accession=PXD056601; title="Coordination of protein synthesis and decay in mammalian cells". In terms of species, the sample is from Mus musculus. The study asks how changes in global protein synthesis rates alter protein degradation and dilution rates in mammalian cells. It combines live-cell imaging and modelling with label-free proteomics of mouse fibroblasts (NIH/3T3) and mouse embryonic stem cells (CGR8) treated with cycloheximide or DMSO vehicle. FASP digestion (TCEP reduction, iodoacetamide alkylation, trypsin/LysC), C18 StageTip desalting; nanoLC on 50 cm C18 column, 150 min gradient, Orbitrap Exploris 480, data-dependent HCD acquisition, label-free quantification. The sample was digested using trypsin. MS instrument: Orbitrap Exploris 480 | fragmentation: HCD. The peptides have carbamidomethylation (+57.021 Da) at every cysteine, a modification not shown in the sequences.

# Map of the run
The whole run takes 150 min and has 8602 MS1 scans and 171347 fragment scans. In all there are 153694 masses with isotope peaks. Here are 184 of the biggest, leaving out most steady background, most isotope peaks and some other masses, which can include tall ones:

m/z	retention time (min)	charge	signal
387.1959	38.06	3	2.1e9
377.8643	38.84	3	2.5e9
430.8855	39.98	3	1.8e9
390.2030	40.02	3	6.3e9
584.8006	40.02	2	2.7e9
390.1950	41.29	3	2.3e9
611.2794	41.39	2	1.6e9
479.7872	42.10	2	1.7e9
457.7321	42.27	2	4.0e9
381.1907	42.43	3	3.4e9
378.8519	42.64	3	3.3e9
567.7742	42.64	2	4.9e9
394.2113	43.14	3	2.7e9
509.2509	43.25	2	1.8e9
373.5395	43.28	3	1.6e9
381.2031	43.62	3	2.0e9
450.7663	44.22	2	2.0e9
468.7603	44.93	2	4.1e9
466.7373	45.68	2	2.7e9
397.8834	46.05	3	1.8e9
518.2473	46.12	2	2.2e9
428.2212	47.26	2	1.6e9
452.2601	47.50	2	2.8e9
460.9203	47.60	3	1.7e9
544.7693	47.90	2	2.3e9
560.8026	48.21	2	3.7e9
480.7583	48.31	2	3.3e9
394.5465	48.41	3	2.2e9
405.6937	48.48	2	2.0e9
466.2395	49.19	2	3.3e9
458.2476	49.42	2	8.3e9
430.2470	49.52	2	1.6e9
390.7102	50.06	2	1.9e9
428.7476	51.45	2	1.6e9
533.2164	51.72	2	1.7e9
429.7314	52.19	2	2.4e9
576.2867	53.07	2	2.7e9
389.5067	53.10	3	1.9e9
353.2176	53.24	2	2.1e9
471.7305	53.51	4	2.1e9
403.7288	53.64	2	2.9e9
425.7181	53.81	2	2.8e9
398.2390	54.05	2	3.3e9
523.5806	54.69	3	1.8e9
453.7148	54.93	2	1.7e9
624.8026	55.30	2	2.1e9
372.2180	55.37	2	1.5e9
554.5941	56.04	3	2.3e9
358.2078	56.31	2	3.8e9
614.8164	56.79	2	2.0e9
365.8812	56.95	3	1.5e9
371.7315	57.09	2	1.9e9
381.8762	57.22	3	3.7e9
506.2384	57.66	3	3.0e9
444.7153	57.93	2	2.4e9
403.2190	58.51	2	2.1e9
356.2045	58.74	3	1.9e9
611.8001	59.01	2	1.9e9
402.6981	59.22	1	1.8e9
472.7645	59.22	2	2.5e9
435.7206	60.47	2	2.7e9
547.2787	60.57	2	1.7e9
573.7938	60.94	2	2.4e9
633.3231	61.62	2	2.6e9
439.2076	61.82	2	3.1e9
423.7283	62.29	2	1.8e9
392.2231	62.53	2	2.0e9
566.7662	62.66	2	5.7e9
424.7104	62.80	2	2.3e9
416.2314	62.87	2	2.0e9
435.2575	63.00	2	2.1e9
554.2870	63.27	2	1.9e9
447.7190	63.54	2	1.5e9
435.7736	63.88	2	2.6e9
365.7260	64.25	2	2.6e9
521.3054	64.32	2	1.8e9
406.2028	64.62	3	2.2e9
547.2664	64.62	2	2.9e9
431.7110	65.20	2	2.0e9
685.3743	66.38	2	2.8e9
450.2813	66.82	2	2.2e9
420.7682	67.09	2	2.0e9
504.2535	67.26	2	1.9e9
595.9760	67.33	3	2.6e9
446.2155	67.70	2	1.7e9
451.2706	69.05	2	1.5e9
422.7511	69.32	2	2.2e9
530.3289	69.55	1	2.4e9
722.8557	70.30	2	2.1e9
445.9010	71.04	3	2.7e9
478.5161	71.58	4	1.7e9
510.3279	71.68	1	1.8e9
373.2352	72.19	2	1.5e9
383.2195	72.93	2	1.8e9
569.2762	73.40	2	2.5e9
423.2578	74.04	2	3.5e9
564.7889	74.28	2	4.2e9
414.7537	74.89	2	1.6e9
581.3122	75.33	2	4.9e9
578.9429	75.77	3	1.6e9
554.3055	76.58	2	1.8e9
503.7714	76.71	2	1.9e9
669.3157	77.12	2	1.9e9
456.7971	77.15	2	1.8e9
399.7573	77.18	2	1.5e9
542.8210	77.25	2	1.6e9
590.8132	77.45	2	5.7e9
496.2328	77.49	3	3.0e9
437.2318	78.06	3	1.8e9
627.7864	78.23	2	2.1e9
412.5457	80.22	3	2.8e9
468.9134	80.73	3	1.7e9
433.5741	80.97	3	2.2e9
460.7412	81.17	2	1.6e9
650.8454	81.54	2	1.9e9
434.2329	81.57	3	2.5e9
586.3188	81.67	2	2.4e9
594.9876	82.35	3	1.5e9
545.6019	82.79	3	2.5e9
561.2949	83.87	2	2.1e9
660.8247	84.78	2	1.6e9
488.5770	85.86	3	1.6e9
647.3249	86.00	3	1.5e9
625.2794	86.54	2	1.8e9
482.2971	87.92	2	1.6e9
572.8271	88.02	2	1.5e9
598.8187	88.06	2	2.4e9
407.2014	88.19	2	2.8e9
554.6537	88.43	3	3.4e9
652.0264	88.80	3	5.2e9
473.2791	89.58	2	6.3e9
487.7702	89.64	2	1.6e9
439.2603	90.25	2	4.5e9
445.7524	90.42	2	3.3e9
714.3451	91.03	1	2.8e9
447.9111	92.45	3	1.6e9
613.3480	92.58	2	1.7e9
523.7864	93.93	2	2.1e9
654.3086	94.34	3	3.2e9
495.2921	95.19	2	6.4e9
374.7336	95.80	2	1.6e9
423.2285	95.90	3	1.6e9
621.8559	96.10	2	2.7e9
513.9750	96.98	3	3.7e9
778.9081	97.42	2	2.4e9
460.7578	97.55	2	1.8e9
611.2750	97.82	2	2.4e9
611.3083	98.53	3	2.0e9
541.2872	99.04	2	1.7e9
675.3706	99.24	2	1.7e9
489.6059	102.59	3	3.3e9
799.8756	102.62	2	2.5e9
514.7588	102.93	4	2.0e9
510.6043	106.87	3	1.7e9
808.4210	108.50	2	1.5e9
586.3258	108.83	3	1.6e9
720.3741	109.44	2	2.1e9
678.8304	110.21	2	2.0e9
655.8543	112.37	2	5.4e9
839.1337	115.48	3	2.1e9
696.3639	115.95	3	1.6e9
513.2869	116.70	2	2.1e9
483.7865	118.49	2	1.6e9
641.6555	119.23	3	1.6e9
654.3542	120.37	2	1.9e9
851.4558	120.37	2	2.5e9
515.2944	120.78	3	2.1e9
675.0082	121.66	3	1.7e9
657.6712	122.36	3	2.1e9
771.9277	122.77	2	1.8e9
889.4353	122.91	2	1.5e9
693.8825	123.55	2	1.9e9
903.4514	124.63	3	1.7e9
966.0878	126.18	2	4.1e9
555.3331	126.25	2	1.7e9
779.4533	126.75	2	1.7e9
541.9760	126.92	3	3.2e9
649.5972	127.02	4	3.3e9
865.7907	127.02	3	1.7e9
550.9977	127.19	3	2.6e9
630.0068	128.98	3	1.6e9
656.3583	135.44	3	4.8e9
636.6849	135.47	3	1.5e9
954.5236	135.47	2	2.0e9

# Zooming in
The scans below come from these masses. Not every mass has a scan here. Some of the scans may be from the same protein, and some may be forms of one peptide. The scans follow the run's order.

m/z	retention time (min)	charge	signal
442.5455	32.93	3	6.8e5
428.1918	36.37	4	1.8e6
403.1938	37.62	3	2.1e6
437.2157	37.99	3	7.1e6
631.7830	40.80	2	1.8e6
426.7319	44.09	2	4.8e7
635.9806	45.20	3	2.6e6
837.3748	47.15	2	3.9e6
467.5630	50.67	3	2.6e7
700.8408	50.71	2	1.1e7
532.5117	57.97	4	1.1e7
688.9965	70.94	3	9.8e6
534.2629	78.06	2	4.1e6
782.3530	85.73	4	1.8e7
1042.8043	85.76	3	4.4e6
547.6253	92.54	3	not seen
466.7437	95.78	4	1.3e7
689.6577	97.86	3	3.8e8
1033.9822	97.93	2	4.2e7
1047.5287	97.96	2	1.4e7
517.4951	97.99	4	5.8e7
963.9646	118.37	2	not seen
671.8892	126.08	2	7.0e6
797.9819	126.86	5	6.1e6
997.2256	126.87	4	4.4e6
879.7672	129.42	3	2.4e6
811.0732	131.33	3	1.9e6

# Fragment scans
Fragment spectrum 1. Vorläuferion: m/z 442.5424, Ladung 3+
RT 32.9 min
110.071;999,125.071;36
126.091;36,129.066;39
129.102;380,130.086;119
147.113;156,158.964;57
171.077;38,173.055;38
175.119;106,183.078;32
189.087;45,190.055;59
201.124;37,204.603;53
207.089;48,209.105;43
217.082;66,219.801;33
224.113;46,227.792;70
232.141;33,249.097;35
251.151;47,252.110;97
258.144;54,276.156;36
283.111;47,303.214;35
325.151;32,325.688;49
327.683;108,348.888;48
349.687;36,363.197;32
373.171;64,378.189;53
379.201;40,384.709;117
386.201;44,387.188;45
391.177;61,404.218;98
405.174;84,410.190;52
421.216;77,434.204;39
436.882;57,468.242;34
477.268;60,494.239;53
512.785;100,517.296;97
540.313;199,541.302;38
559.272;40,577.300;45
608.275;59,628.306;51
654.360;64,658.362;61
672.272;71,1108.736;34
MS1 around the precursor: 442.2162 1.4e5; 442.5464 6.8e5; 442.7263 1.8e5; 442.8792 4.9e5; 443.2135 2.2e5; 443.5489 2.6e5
Fragment assignments: 110.071 [imm H] | 129.102 [y1-H2O] | 130.086 [y1-NH3] | 147.113 [y1] | 209.105 [internal-AH] | 224.113 [a2] | 251.151 [internal-HL] | 252.110 [b2] | 258.144 [y2-H2O] | 276.156 [y2] | 327.683 [y5(2+)] | 363.197 [y6(2+)] | 386.201 [y3-H2O] | 387.188 [y3-NH3] | 404.218 [y3] | 405.174 [b7(2+)] | 421.216 [precursor-CH4SO(3+)] | 517.296 [y4] | 654.360 [y5] | 672.272 [b6]
Proposed peptide: HNM(ox)TTAHLQEK - highly likely

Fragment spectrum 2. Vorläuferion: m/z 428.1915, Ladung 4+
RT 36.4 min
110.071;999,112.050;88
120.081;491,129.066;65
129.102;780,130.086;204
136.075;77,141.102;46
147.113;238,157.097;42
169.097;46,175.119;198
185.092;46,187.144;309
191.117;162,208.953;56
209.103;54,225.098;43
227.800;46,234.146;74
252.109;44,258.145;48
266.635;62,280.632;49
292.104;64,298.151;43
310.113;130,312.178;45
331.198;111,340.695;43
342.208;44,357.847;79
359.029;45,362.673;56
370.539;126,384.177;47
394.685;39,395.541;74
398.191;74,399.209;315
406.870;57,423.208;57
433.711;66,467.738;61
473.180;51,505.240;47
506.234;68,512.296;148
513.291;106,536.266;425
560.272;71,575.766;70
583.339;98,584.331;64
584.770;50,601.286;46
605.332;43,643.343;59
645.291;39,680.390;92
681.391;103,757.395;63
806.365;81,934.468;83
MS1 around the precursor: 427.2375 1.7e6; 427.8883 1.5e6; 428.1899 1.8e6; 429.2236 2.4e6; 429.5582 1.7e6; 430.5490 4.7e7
Fragment assignments: 110.071 [imm H] | 120.081 [imm F] | 129.102 [y1-H2O] | 130.086 [y1-NH3] | 147.113 [y1] | 157.097 [y3-H2O(2+)] | 191.117 [a2] | 234.146 [y2] | 331.198 [y3]
Proposed peptide: AFTNHMSSHNDHPSK - about even
Looks chimeric with: GDHYKPAISHR/3 at m/z 427.56, with 175.119 [y1] | 310.113 [b3] | 312.178 [y2] | 399.209 [y3] | 473.180 [b4] | 512.296 [y4]

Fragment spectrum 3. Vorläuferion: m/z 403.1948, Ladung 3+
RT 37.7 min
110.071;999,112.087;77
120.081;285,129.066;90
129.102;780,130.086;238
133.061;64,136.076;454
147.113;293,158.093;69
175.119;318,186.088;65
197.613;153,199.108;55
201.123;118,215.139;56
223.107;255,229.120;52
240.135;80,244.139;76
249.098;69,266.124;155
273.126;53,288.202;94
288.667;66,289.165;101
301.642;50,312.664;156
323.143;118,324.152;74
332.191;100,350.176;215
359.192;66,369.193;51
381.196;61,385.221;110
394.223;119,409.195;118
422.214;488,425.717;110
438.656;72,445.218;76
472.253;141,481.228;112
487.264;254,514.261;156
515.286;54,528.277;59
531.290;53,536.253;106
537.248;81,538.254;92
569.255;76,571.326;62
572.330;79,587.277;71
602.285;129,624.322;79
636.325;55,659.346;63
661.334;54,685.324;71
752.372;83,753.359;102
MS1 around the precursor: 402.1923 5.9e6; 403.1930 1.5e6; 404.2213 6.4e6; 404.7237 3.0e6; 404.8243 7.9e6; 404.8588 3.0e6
Fragment assignments: 110.071 [imm H] | 112.087 [imm R-NH3] | 158.093 [y1-NH3] | 175.119 [y1] | 201.123 [a2] | 229.120 [b2] | 244.139 [y5(2+)] | 266.124 [internal-HGA] | 312.664 [y6(2+)] | 425.717 [y8(2+)] | 481.228 [y9-H2O(2+)] | 487.264 [y5] | 624.322 [y6] | 753.359 [y7]
Proposed peptide: VEEPEHGASPR - almost certain

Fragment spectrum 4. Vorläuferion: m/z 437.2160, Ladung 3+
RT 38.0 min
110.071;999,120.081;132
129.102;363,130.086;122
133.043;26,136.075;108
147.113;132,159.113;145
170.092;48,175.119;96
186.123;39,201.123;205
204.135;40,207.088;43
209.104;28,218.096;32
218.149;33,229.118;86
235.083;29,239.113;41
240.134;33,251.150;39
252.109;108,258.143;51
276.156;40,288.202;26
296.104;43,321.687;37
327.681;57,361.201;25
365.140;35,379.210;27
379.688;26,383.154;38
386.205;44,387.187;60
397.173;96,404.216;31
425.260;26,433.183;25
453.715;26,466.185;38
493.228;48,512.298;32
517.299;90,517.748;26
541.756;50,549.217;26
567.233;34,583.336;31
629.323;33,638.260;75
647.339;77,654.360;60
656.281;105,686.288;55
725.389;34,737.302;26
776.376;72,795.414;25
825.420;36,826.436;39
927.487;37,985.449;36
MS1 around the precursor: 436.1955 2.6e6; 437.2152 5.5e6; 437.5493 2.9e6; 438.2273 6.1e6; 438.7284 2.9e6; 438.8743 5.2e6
Relative to scan 1, this peptide measures about 15.98 Da lighter. Recurring here: scan 1's b2, y1, y2, y3, y4, y5 and y5(2+). Shifted by that mass: scan 1's b6 to 656.281.
Fragment assignments: 110.071 [imm H] | 129.102 [y1-H2O] | 130.086 [y1-NH3] | 147.113 [y1] | 209.104 [internal-AH] | 235.083 [b2-NH3] | 251.150 [internal-HL] | 252.109 [b2] | 258.143 [y2-H2O] | 276.156 [y2] | 327.681 [y5(2+)] | 365.140 [b3-H2O] | 379.210 [internal-HLQ] | 383.154 [b3] | 386.205 [y3-H2O] | 387.187 [y3-NH3] | 397.173 [b7(2+)] | 404.216 [y3] | 453.715 [b8(2+)] | 466.185 [b4-H2O] | 517.299 [y4] | 517.748 [b9(2+)] | 567.233 [b5-H2O] | 638.260 [b6-H2O] | 654.360 [y5] | 656.281 [b6] | 725.389 [y6] | 826.436 [y7] | 927.487 [y8]
Proposed peptide: HNMTTAHLQEK - almost certain

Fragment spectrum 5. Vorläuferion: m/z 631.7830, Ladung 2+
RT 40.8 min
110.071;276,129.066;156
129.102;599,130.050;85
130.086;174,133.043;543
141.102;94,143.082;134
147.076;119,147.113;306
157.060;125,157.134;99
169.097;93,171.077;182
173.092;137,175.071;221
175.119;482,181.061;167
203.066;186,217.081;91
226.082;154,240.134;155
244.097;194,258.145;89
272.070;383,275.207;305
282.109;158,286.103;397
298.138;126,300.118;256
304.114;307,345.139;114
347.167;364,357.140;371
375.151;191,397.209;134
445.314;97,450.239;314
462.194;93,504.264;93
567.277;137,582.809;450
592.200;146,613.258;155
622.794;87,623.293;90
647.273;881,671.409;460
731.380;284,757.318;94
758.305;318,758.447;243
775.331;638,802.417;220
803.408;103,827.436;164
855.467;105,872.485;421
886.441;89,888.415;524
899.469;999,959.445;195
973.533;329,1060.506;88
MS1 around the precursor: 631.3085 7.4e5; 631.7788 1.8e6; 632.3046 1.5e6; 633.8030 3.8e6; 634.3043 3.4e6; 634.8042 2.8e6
Fragment assignments: 175.071 [a2] | 175.119 [y1] | 203.066 [b2] | 286.103 [b3-H2O] | 304.114 [b3] | 347.167 [y3] | 357.140 [b4-H2O] | 375.151 [b4] | 462.194 [y4] | 647.273 [y6] | 757.318 [y7-H2O] | 758.305 [y7-NH3] | 775.331 [y7] | 888.415 [y8] | 959.445 [y9] | 1060.506 [y10]
Proposed peptide: SDTALQGQDGDR - almost certain

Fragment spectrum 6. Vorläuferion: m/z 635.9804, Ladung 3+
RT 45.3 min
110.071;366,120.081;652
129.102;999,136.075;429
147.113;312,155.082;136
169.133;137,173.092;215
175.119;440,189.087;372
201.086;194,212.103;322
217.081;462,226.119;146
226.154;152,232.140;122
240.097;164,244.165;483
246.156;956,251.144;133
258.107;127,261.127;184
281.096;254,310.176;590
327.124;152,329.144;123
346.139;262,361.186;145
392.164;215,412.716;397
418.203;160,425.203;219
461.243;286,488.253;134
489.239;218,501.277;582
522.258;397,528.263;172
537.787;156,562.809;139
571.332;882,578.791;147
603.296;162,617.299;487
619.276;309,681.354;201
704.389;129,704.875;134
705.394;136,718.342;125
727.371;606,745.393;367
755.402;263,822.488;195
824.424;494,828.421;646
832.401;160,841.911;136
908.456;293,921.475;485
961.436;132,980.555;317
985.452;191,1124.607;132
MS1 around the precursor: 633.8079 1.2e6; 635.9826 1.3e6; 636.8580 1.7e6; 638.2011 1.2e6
Fragment assignments: 173.092 [a2] | 175.119 [y1] | 201.086 [b2] | 226.119 [internal-PGA] | 251.144 [y5(2+)] | 329.144 [b3] | 412.716 [y8(2+)] | 461.243 [y9(2+)] | 488.253 [y10-NH3(2+)] | 501.277 [y5] | 727.371 [y7] | 824.424 [y8] | 921.475 [y9] | 985.452 [b9]
Proposed peptide: AEQEQEAKAPPPEPGATR - highly likely

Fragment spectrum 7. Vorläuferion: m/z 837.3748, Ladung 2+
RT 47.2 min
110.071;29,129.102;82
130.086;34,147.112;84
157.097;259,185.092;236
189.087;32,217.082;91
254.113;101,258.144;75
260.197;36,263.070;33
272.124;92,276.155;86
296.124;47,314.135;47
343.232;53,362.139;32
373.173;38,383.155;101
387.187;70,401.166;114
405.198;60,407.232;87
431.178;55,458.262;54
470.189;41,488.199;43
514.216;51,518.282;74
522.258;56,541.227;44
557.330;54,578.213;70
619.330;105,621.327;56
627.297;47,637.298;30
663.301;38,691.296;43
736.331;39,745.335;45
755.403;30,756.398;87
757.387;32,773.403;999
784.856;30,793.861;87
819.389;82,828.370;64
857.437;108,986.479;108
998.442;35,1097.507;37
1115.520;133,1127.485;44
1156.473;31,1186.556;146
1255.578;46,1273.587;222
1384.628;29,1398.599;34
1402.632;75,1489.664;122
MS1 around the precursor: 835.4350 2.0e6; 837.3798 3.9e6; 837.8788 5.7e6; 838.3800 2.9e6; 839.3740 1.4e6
Fragment assignments: 110.071 [imm H] | 129.102 [y1-H2O] | 130.086 [y1-NH3] | 147.112 [y1] | 157.097 [a2] | 185.092 [b2] | 189.087 [internal-SE-CO] | 217.082 [internal-SE] | 254.113 [b3-H2O] | 258.144 [y2-H2O] | 272.124 [b3] | 276.155 [y2] | 296.124 [internal-PSE-H2O] | 314.135 [internal-PSE] | 373.173 [a4] | 383.155 [b4-H2O] | 387.187 [y3-H2O] | 401.166 [b4] | 405.198 [y3] | 431.178 [internal-AEET] | 470.189 [b5-H2O] | 488.199 [b5] | 518.282 [y4] | 541.227 [b6-H2O] | 619.330 [y5] | 637.298 [y11(2+)] | 736.331 [y13-H2O(2+)] | 745.335 [y13(2+)] | 784.856 [y14-H2O(2+)] | 793.861 [y14(2+)] | 828.370 [precursor-H2O(2+)] | 857.437 [y7] | 986.479 [y8] | 1097.507 [y9-H2O] | 1115.520 [y9] | 1156.473 [b11] | 1186.556 [y10] | 1255.578 [y11-H2O] | 1273.587 [y11] | 1384.628 [y12-H2O] | 1398.599 [b13] | 1402.632 [y12] | 1489.664 [y13]
Proposed peptide: SPSESAEETHTLEEK - almost certain

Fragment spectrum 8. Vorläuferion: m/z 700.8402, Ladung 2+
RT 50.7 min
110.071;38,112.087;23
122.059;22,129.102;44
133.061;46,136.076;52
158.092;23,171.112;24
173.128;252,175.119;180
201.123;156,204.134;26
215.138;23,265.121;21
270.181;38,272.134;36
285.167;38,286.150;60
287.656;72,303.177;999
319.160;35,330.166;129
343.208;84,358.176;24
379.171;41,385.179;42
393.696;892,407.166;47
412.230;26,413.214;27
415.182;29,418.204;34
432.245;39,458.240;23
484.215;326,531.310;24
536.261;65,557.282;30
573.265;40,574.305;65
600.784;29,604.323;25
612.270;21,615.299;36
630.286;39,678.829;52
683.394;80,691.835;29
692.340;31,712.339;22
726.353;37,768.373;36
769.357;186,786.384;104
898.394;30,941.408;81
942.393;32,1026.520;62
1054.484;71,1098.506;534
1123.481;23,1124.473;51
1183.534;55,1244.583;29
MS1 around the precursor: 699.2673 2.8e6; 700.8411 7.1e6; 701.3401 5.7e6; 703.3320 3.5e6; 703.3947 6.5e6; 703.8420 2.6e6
Fragment assignments: 112.087 [imm R-NH3] | 158.092 [y1-NH3] | 171.112 [internal-LG] | 173.128 [a2] | 175.119 [y1] | 201.123 [b2] | 272.134 [internal-DR] | 285.167 [y2-H2O] | 286.150 [y2-NH3] | 303.177 [y2] | 330.166 [b3] | 385.179 [y6-NH3(2+)] | 393.696 [y6(2+)] | 415.182 [internal-ELGD] | 418.204 [y3] | 484.215 [internal-DPDR] | 536.261 [y9(2+)] | 557.282 [y4-NH3] | 574.305 [y4] | 600.784 [y10(2+)] | 612.270 [internal-PDRDQ] | 615.299 [b6] | 691.835 [precursor-H2O(2+)] | 692.340 [precursor-H2O(2+) iso1] | 768.373 [y6-H2O] | 769.357 [y6-NH3] | 786.384 [y6] | 941.408 [y8-NH3] | 1054.484 [y9-NH3] | 1098.506 [b10] | 1183.534 [y10-NH3]
Proposed peptide: TVELGDPDRDQR - almost certain

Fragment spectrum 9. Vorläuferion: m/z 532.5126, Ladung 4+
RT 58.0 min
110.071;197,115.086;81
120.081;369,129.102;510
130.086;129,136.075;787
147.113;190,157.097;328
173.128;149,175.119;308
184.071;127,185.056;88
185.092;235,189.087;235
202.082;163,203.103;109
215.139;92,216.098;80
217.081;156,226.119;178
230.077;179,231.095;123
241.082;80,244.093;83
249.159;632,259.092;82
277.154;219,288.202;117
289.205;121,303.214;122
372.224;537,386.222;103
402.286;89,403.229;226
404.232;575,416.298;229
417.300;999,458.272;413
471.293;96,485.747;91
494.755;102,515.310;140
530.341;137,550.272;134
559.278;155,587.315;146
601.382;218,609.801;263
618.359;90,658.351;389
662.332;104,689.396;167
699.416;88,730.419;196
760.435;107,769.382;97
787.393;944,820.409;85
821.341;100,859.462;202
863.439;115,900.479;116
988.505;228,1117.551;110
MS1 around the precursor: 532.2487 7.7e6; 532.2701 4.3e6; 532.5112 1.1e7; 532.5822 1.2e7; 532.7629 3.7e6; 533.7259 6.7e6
Fragment assignments: 110.071 [imm H] | 129.102 [y1-H2O] | 130.086 [y1-NH3] | 147.113 [y1] | 157.097 [a2] | 185.092 [b2] | 372.224 [y3] | 471.293 [y4] | 863.439 [y15(2+)]
Proposed peptide: SPSESAEETHTLEEKVPQK via the M+1 peak - highly likely

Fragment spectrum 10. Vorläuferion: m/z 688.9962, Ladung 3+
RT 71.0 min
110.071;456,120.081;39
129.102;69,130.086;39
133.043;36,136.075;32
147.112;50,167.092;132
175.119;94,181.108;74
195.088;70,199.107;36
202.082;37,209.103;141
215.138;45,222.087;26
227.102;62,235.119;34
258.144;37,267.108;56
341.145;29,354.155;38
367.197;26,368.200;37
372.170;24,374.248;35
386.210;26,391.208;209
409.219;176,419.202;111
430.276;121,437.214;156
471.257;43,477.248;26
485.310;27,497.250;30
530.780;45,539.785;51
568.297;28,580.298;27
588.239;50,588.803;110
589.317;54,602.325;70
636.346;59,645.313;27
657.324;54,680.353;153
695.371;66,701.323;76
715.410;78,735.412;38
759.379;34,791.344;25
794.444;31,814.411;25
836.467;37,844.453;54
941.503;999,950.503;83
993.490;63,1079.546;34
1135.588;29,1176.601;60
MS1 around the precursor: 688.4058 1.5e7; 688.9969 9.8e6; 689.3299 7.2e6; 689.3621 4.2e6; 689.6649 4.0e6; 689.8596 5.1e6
Fragment assignments: 110.071 [imm H] | 129.102 [y1-H2O] | 130.086 [y1-NH3] | 133.043 [imm C(cam)] | 136.075 [imm Y] | 147.112 [y1] | 181.108 [a2] | 209.103 [b2] | 258.144 [y2-NH3] | 354.155 [b3-H2O] | 372.170 [b3] | 485.310 [y4] | 497.250 [y8(2+)] | 588.239 [b5] | 701.323 [b6] | 759.379 [y6] | 814.411 [b7] | 993.490 [y8]
Proposed peptide: HAYSEILEEPHNCPLQK - almost certain
Looks chimeric with: ELGHPEIGDAIAR/2 at m/z 689.36, with 175.119 [y1] | 430.276 [y4] | 437.214 [b4] | 602.325 [y6] | 715.410 [y7] | 844.453 [y8] | 941.503 [y9] | 1135.588 [y11]

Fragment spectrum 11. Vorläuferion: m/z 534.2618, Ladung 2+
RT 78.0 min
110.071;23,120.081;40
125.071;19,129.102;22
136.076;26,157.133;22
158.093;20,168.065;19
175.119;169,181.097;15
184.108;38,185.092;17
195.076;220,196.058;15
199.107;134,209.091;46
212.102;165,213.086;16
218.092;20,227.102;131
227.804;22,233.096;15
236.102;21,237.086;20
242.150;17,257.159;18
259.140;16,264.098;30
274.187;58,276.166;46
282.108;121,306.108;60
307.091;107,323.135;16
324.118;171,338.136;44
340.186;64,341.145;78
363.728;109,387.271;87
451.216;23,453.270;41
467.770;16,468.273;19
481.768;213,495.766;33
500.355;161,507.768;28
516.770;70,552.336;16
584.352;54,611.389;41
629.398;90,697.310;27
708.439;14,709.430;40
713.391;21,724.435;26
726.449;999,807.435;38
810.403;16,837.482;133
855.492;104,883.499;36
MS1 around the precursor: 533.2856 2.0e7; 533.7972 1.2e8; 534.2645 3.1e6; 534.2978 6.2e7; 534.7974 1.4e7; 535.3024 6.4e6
Fragment assignments: 120.081 [imm F] | 158.093 [y1-NH3] | 175.119 [y1] | 233.096 [a2] | 257.159 [y2-NH3] | 274.187 [y2] | 807.435 [y7]
Proposed peptide: MEDAVTFVR - highly likely
Looks chimeric with: NPEPELLVR/2 at m/z 533.80, with 212.102 [b2] | 341.145 [b3] | 387.271 [y3] | 500.355 [y4] | 629.398 [y5] | 726.449 [y6] | 855.492 [y7]

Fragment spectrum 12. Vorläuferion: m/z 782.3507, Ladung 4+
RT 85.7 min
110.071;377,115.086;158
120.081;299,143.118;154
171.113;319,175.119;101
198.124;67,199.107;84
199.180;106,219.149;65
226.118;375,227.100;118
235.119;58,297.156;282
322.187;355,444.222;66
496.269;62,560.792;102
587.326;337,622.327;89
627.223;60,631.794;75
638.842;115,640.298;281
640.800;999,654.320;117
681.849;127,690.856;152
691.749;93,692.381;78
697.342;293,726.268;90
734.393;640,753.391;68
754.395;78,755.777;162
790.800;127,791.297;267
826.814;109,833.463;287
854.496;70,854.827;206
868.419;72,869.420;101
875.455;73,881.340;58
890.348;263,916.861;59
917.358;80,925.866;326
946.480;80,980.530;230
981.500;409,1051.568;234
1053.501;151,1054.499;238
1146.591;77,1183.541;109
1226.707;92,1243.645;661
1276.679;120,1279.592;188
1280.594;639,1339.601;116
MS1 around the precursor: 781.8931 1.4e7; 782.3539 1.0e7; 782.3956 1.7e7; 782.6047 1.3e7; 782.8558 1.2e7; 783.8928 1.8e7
Fragment assignments: 110.071 [imm H] | 120.081 [imm F] | 171.113 [a2] | 175.119 [y1] | 199.107 [b2] | 297.156 [internal-APQ] | 444.222 [internal-PQAF] | 587.326 [y5] | 638.842 [y11(2+)] | 734.393 [y6] | 790.800 [b14(2+)] | 833.463 [y7] | 854.827 [b15(2+)] | 881.340 [b16-H2O(2+)] | 890.348 [b16(2+)] | 916.861 [b17-H2O(2+)] | 917.358 [b17-NH3(2+)] | 925.866 [b17(2+)] | 980.530 [y8] | 1051.568 [y9] | 1276.679 [y11]
Proposed peptide: TPHGTSEEGHCEEEQAAPQAFVFGQNLR - highly likely

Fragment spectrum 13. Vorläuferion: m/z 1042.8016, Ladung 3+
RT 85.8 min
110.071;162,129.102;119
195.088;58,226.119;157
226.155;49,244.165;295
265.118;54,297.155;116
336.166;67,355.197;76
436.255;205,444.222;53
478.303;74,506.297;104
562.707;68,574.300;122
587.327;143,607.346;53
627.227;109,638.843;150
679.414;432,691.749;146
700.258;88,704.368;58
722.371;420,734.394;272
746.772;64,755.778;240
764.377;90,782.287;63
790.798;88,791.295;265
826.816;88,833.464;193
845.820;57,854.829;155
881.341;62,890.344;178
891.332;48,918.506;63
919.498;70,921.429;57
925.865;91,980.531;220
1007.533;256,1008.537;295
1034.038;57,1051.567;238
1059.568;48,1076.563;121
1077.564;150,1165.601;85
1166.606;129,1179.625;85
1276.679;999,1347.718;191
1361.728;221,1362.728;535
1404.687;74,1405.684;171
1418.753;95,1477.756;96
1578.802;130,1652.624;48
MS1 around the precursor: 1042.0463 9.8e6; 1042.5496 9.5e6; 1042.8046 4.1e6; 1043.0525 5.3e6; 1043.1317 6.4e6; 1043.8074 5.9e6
The same neutral mass as scan 12, at another charge and at about the same time. The peaks in common include that scan's b17(2+), y5, y6, y7, y8, y9, y11 and y11(2+).
Fragment assignments: 110.071 [imm H] | 297.155 [internal-APQ] | 336.166 [b3] | 444.222 [internal-PQAF] | 587.327 [y5] | 638.843 [y11(2+)] | 734.394 [y6] | 790.798 [b14(2+)] | 833.464 [y7] | 845.820 [b15-H2O(2+)] | 854.829 [b15(2+)] | 881.341 [b16-H2O(2+)] | 890.344 [b16(2+)] | 925.865 [b17(2+)] | 980.531 [y8] | 1051.567 [y9] | 1179.625 [y10] | 1276.679 [y11] | 1347.718 [y12] | 1418.753 [y13]
Proposed peptide: TPHGTSEEGHCEEEQAAPQAFVFGQNLR - highly likely
Looks chimeric with: KTYITDPVSAPCAPPLQPK/2 at m/z 1042.05, with 244.165 [y2] | 506.297 [b4] | 607.346 [b5] | 679.414 [y6] | 722.371 [b6] | 1007.533 [y9] | 1076.563 [b10] | 1165.601 [y11] | 1361.728 [y13] | 1404.687 [b13]

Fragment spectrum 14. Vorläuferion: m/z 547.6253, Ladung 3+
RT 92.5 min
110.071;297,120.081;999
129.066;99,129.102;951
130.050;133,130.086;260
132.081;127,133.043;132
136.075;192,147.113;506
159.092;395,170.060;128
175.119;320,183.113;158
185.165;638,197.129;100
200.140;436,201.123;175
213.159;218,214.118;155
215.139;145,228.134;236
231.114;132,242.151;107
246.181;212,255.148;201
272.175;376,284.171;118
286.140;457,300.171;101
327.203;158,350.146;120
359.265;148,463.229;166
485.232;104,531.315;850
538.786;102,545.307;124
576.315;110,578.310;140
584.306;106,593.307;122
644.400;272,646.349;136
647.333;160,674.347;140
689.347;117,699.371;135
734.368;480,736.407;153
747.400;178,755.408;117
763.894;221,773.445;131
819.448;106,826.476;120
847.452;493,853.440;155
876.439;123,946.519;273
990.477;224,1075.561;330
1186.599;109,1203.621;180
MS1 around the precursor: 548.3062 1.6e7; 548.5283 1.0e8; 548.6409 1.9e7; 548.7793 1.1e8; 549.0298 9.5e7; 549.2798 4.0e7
Fragment assignments: 110.071 [imm H] | 136.075 [imm Y] | 175.119 [y1] | 200.140 [a2] | 228.134 [b2] | 584.306 [b5] | 763.894 [y12(2+)] | 1186.599 [y9]
Proposed peptide: NILNEYHQVVQQR - about even; else IEDRIPELEQLER via the M+1 peak - less likely
More than one sequence is compatible with the scan.
Looks chimeric with: IVNLQEVLSENEKK/3 at m/z 548.31, with 147.113 [y1] | 213.159 [b2] | 327.203 [b3] | 647.333 [y5] | 734.368 [y6] | 847.452 [y7] | 946.519 [y8] | 1075.561 [y9] | 1203.621 [y10]

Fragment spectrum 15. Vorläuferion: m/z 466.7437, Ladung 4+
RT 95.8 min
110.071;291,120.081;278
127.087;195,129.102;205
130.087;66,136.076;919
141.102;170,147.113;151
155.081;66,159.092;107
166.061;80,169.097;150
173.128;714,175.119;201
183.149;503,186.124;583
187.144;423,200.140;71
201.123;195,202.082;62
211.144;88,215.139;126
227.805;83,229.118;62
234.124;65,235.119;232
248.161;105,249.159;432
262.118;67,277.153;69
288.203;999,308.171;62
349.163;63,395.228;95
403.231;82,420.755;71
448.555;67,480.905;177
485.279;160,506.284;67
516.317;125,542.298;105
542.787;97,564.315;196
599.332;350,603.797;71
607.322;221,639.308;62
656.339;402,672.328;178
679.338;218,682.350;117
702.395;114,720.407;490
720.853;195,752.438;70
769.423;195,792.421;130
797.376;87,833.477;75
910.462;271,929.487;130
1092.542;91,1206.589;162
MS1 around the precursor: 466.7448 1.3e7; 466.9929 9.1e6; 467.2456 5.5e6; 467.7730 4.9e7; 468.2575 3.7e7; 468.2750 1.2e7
Fragment assignments: 110.071 [imm H] | 120.081 [imm F] | 136.076 [imm Y] | 175.119 [y1] | 186.124 [a2] | 288.203 [y2] | 349.163 [internal-PHN] | 448.555 [y10(3+)] | 480.905 [y11(3+)] | 564.315 [y4] | 603.797 [y9(2+)] | 672.328 [y10(2+)] | 679.338 [y5] | 720.853 [y11(2+)] | 792.421 [y6] | 929.487 [y7] | 1092.542 [y8] | 1206.589 [y9]
Proposed peptide: NVPLPHNYHIDFEIR - almost certain

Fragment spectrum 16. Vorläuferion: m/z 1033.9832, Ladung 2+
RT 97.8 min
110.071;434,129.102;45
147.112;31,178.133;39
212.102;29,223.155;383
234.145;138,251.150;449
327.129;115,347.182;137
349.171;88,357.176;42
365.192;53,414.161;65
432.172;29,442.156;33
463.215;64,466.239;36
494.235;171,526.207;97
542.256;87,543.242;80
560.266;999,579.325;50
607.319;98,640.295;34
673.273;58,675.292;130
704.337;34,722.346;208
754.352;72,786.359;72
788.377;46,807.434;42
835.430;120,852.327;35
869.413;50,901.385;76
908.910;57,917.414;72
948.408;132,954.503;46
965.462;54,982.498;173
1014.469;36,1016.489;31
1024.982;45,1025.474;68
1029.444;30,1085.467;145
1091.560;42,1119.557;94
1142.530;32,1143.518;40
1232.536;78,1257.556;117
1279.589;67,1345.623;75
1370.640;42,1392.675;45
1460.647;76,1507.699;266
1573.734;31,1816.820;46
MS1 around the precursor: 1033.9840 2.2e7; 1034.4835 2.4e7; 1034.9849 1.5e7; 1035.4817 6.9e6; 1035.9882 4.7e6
Fragment assignments: 110.071 [imm H] | 129.102 [y1-H2O] | 147.112 [y1] | 212.102 [internal-PN] | 223.155 [a2] | 234.145 [y2] | 251.150 [b2] | 327.129 [internal-DPN] | 347.182 [b3-H2O] | 349.171 [y3] | 357.176 [internal-LNE] | 365.192 [b3] | 414.161 [internal-PNDS] | 442.156 [internal-DPND] | 463.215 [y4] | 466.239 [a4] | 494.235 [b4] | 526.207 [internal-HCID] | 542.256 [y5-H2O] | 543.242 [y9(2+)] | 560.266 [y5] | 579.325 [a5] | 607.319 [b5] | 640.295 [b10(2+)] | 675.292 [y6] | 704.337 [b6-H2O] | 722.346 [b6] | 754.352 [b12(2+)] | 788.377 [y7] | 807.434 [a7] | 835.430 [b7] | 908.910 [y15(2+)] | 917.414 [b15(2+)] | 948.408 [y8] | 954.503 [a8] | 965.462 [y16(2+)] | 982.498 [b8] | 1024.982 [precursor-H2O(2+)] | 1025.474 [precursor-NH3(2+)] | 1085.467 [y9] | 1091.560 [a9] | 1119.557 [b9] | 1232.536 [y10] | 1279.589 [b10] | 1345.623 [y11] | 1392.675 [b11] | 1460.647 [y12] | 1507.699 [b12] | 1573.734 [y13] | 1816.820 [y15]
Proposed peptide: HLNEIDLFHCIDPNDSK - almost certain

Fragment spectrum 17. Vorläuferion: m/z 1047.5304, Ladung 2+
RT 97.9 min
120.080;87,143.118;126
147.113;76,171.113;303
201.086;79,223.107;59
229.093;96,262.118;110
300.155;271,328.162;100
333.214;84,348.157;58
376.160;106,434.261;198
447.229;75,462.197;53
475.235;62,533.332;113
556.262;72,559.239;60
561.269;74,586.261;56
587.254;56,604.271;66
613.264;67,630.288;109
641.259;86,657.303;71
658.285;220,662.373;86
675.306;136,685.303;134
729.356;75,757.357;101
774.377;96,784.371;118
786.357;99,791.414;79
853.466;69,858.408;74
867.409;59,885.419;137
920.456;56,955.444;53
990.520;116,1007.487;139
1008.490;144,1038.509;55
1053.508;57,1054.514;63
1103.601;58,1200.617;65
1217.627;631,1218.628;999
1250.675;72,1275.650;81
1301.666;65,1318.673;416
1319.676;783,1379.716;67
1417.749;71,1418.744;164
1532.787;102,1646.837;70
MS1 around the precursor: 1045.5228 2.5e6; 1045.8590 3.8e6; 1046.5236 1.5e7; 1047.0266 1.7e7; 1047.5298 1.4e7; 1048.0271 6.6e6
Fragment assignments: 120.080 [imm F] | 853.466 [y7] | 990.520 [y8] | 1103.601 [y9] | 1250.675 [y10] | 1379.716 [y11]
Proposed peptide: ECLQALEFLHSNQVIHR - highly likely

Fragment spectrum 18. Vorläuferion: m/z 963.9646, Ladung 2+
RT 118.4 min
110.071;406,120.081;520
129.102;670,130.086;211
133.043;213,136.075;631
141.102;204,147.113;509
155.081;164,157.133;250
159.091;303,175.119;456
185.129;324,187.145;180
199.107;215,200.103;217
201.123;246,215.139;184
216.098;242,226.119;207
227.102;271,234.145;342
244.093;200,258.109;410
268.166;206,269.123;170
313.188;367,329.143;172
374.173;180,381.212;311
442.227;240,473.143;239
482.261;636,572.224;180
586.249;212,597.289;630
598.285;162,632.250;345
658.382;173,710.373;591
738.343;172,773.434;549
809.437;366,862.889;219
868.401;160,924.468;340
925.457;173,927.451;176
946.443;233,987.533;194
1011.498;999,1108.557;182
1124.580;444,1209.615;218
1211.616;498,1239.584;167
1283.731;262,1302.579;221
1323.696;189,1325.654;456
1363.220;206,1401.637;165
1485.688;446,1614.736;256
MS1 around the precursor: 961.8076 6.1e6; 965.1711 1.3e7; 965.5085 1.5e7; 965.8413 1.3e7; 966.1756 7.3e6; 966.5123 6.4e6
Fragment assignments: 120.081 [imm F] | 129.102 [y1-H2O] | 130.086 [y1-NH3] | 133.043 [imm C(cam)] | 147.113 [y1] | 157.133 [a2] | 185.129 [b2] | 200.103 [internal-AQ] | 201.123 [internal-SL] | 234.145 [y2] | 258.109 [internal-QE] | 313.188 [b3] | 329.143 [internal-AQE] | 381.212 [y3] | 442.227 [b4] | 482.261 [y4] | 597.289 [y5] | 710.373 [y6] | 809.437 [y7] | 862.889 [y15-H2O(2+)] | 924.468 [y8] | 1011.498 [y9] | 1124.580 [y10] | 1211.616 [y11] | 1325.654 [y12] | 1485.688 [y13] | 1614.736 [y14]
Proposed peptide: LAQECNSLSDVLDTFSK - highly likely

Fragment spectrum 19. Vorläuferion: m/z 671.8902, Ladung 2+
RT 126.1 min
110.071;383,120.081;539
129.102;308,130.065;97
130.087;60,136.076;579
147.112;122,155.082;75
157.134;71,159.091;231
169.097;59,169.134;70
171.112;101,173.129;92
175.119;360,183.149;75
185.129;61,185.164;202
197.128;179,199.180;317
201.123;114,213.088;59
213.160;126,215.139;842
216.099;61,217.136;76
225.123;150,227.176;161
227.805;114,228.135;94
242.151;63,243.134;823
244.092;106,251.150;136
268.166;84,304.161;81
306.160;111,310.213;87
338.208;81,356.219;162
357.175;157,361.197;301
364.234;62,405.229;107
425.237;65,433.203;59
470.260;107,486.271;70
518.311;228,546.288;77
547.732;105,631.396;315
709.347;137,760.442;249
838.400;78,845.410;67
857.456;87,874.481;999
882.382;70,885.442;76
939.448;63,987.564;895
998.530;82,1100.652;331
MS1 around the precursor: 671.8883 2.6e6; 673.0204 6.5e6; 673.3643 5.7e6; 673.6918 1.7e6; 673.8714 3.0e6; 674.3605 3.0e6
Fragment assignments: 175.119 [y1] | 185.164 [internal-LV-CO] | 199.180 [internal-LI-CO] | 213.160 [internal-LV] | 215.139 [a2] | 216.099 [internal-NE-CO] | 225.123 [b2-H2O] | 227.176 [internal-LI] | 228.135 [internal-IN] | 243.134 [b2] | 244.092 [internal-NE] | 306.160 [y2] | 338.208 [b3-H2O] | 356.219 [b3] | 357.175 [internal-INE] | 405.229 [y3] | 470.260 [internal-IINE] | 518.311 [y4] | 631.396 [y5] | 760.442 [y6] | 857.456 [y7-NH3] | 874.481 [y7] | 987.564 [y8] | 1100.652 [y9]
Proposed peptide: ELIINEILVMR - almost certain

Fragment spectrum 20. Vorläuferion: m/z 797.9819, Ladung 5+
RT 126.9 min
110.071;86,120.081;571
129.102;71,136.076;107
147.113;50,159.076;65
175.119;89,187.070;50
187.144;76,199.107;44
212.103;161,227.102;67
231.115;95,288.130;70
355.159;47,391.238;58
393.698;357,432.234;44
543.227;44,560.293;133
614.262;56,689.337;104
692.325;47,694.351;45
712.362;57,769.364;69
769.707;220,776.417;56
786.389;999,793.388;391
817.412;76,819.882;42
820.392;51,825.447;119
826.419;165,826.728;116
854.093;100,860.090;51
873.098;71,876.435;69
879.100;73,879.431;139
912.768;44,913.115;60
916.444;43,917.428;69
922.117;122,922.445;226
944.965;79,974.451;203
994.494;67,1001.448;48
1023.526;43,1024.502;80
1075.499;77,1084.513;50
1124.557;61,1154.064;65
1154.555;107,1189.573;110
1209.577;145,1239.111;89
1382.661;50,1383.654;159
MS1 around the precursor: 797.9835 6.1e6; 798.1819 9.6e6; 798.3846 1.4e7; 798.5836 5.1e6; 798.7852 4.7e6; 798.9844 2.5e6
Fragment assignments: 110.071 [imm H] | 120.081 [imm F] | 159.076 [internal-TG] | 175.119 [y1] | 187.070 [internal-DA] | 199.107 [internal-PE-CO] | 227.102 [internal-PE] | 355.159 [internal-PEQ] | 393.698 [y6(2+)] | 432.234 [y3] | 560.293 [y4] | 689.337 [y5] | 692.325 [b12-NH3(2+)] | 694.351 [b6-H2O] | 712.362 [b6] | 769.364 [b13(2+)] | 769.707 [b20(3+)] | 786.389 [y6] | 793.388 [b21(3+)] | 819.882 [b14(2+)] | 825.447 [b7] | 860.090 [b23(3+)] | 876.435 [b15(2+)] | 879.100 [b24(3+)] | 879.431 [b24(3+) iso1] | 917.428 [y7] | 922.117 [b25(3+)] | 922.445 [b25(3+) iso1] | 944.965 [b16(2+)] | 974.451 [y8] | 994.494 [b17(2+)] | 1075.499 [y9] | 1124.557 [b10] | 1154.064 [b20(2+)] | 1189.573 [b21(2+)] | 1239.111 [b22(2+)] | 1382.661 [b25(2+)] | 1383.654 [b12-NH3]
Proposed peptide: ERPEISLPSDFEHTIHVGFDAVTGEFTGMPEQWAR - almost certain

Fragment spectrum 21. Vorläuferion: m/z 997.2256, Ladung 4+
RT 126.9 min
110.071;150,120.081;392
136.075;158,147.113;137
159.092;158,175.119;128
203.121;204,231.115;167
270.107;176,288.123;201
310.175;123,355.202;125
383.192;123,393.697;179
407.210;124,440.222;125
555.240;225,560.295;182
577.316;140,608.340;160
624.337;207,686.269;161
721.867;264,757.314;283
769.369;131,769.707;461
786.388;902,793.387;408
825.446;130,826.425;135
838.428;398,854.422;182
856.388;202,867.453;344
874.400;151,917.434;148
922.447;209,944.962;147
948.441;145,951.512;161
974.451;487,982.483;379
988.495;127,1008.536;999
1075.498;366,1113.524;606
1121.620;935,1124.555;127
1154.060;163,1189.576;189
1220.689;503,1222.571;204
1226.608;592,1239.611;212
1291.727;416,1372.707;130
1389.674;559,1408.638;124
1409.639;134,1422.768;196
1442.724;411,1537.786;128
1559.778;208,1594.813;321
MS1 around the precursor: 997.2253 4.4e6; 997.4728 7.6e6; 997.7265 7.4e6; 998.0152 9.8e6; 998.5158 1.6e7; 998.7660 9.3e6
Same neutral mass as scan 20, at another charge and at about the same time. Shared peaks include scan 20's b21(3+), y1, y4, y6, y6(2+), y7, y8 and y9.
Fragment assignments: 110.071 [imm H] | 120.081 [imm F] | 159.092 [imm W] | 175.119 [y1] | 393.697 [y6(2+)] | 560.295 [y4] | 769.369 [b13(2+)] | 769.707 [b20(3+)] | 786.388 [y6] | 793.387 [b21(3+)] | 825.446 [b7] | 917.434 [y7] | 944.962 [b16(2+)] | 974.451 [y8] | 1075.498 [y9] | 1124.555 [b10] | 1154.060 [b20(2+)] | 1189.576 [b21(2+)] | 1222.571 [y10] | 1408.638 [y12] | 1409.639 [y12 iso1]
Proposed peptide: ERPEISLPSDFEHTIHVGFDAVTGEFTGMPEQWAR - highly likely
Looks chimeric with: EGTIGDMAVLGITESFQVK/2 at m/z 998.00, with 147.113 [y1] | 608.340 [y5] | 838.428 [y7] | 874.400 [b9] | 951.512 [y8] | 1008.536 [y9] | 1121.620 [y10] | 1220.689 [y11] | 1291.727 [y12] | 1422.768 [y13] | 1537.786 [y14] | 1594.813 [y15]

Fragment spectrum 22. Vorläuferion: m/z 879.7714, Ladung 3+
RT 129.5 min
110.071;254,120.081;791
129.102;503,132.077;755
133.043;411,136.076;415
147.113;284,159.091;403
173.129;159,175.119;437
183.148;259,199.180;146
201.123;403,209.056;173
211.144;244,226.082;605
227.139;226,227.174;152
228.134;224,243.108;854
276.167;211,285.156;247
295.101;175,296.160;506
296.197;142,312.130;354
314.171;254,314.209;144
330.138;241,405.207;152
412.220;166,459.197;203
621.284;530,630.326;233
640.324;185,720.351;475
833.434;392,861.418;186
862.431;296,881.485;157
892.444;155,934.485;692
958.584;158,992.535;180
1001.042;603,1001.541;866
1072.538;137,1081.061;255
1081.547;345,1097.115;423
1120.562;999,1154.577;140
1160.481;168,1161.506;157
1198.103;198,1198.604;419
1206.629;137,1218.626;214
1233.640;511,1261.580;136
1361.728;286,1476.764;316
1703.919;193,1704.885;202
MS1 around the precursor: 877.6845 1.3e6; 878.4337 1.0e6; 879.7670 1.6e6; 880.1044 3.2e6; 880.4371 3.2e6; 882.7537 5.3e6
Fragment assignments: 120.081 [imm F] | 133.043 [imm C(cam)] | 159.091 [imm W] | 173.129 [internal-TV-CO] | 175.119 [y1] | 201.123 [internal-TV] | 226.082 [b2-NH3] | 228.134 [internal-NL] | 243.108 [b2] | 276.167 [y2] | 296.197 [internal-TLV-H2O] | 312.130 [b3-H2O] | 314.209 [internal-TLV] | 330.138 [b3] | 405.207 [y3] | 412.220 [internal-PTVN] | 459.197 [b4-H2O] | 621.284 [y5] | 720.351 [y6] | 833.434 [y7] | 934.485 [y8] | 992.535 [y17-NH3(2+)] | 1001.042 [y17(2+)] | 1001.541 [y17(2+) iso1] | 1072.538 [y18-NH3(2+)] | 1081.061 [y18(2+)] | 1120.562 [y9] | 1154.577 [y19(2+)] | 1198.103 [y20(2+)] | 1198.604 [y20(2+) iso1] | 1233.640 [y10] | 1361.728 [y11] | 1476.764 [y12] | 1703.919 [y14]
Proposed peptide: NQSFCPTVNLDKLWTLVSEQ(deam)TR - almost certain

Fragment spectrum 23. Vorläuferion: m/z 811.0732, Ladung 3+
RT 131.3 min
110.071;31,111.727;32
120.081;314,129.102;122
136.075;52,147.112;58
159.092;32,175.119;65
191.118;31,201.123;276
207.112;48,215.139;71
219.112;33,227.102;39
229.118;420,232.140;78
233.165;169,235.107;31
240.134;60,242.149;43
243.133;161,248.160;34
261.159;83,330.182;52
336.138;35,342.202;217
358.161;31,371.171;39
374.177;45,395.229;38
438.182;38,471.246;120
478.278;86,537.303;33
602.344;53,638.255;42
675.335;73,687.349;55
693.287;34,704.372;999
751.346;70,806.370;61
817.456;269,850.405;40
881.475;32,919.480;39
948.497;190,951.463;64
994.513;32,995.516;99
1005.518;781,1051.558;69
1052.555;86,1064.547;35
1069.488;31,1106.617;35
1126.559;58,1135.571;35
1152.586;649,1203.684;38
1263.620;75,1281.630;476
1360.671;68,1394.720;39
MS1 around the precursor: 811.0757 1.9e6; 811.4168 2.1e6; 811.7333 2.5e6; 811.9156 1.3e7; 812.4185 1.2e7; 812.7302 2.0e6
Fragment assignments: 129.102 [y1-H2O] | 147.112 [y1] | 159.092 [imm W] | 242.149 [b2] | 438.182 [y3] | 638.255 [y5] | 751.346 [y6] | 850.405 [y7] | 951.463 [y8] | 1064.547 [y9] | 1069.488 [b9] | 1135.571 [y10] | 1263.620 [y11]
Proposed peptide: IQSPQEWEAVQALTVLEACMK - highly likely
Looks chimeric with: DLIEFGMIPEFVGR/2 at m/z 811.92, with 175.119 [y1] | 229.118 [b2] | 232.140 [y2] | 342.202 [b3] | 471.246 [b4] | 478.278 [y4] | 675.335 [b6] | 704.372 [y6] | 806.370 [b7] | 817.456 [y7] | 948.497 [y8] | 1005.518 [y9] | 1152.586 [y10] | 1281.630 [y11]

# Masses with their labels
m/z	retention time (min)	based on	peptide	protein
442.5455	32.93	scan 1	HNM(ox)TTAHLQEK	Zgpat
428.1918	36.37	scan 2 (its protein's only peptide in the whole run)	AFTNHMSSHNDHPSK (uncertain)	Znf280c, if the peptide is right (rests on one peptide)
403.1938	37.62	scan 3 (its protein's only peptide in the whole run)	VEEPEHGASPR	Fam241a (rests on one peptide)
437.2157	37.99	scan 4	HNMTTAHLQEK	Zgpat
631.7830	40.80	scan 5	SDTALQGQDGDR	Nradd
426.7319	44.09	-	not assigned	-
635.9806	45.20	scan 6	AEQEQEAKAPPPEPGATR	Ranbp3
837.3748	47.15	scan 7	SPSESAEETHTLEEK	Ranbp3
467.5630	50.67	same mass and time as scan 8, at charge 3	TVELGDPDRDQR	Nradd
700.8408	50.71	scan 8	TVELGDPDRDQR	Nradd
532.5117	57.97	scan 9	SPSESAEETHTLEEKVPQK via the M+1 peak	Ranbp3
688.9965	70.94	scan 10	HAYSEILEEPHNCPLQK	Ctc1
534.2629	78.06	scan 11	MEDAVTFVR	Fastkd2
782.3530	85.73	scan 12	TPHGTSEEGHCEEEQAAPQAFVFGQNLR	Ranbp3
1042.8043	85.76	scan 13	TPHGTSEEGHCEEEQAAPQAFVFGQNLR	Ranbp3
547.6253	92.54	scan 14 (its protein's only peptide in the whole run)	NILNEYHQVVQQR (uncertain)	Fancl, if the peptide is right (rests on one peptide)
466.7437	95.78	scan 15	NVPLPHNYHIDFEIR	Fastkd2
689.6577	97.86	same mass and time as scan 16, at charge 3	HLNEIDLFHCIDPNDSK	Ptges3
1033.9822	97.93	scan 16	HLNEIDLFHCIDPNDSK	Ptges3
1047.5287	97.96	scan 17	ECLQALEFLHSNQVIHR	Pak1
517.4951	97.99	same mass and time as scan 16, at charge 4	HLNEIDLFHCIDPNDSK	Ptges3
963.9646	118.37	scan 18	LAQECNSLSDVLDTFSK	Fastkd2
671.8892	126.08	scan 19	ELIINEILVMR	Pak1 (or a close relative)
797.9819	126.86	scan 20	ERPEISLPSDFEHTIHVGFDAVTGEFTGMPEQWAR	Pak1
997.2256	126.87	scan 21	ERPEISLPSDFEHTIHVGFDAVTGEFTGMPEQWAR	Pak1
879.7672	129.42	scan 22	NQSFCPTVNLDKLWTLVSEQ(deam)TR	Rpl27a
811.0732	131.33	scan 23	IQSPQEWEAVQALTVLEACMK	Gga3

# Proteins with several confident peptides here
- Scans 5 and 8: 2 peptides of Death domain-containing membrane protein NRADD (Nradd, Q8CJ26). These scans cover residues 12-23 and 91-102 of its 228 residues.
- Scans 6, 7, 9, 12 and 13: 4 peptides of Ran-binding protein 3 (Ranbp3, Q9CT10). These scans cover residues 146-192 and 439-456 of its 491 residues.
- Scans 11, 15 and 18: 3 peptides of FAST kinase domain-containing protein 2, mitochondrial (Fastkd2, Q922E6). These scans cover residues 145-161, 578-592 and 665-673 of its 689 residues.
- Scans 17, 19, 20 and 21: 3 peptides of Serine/threonine-protein kinase PAK 1 (Pak1, O88643). These scans cover residues 71-105, 310-320 and 372-388 of its 545 residues. 1 of the peptides could also come from a close relative.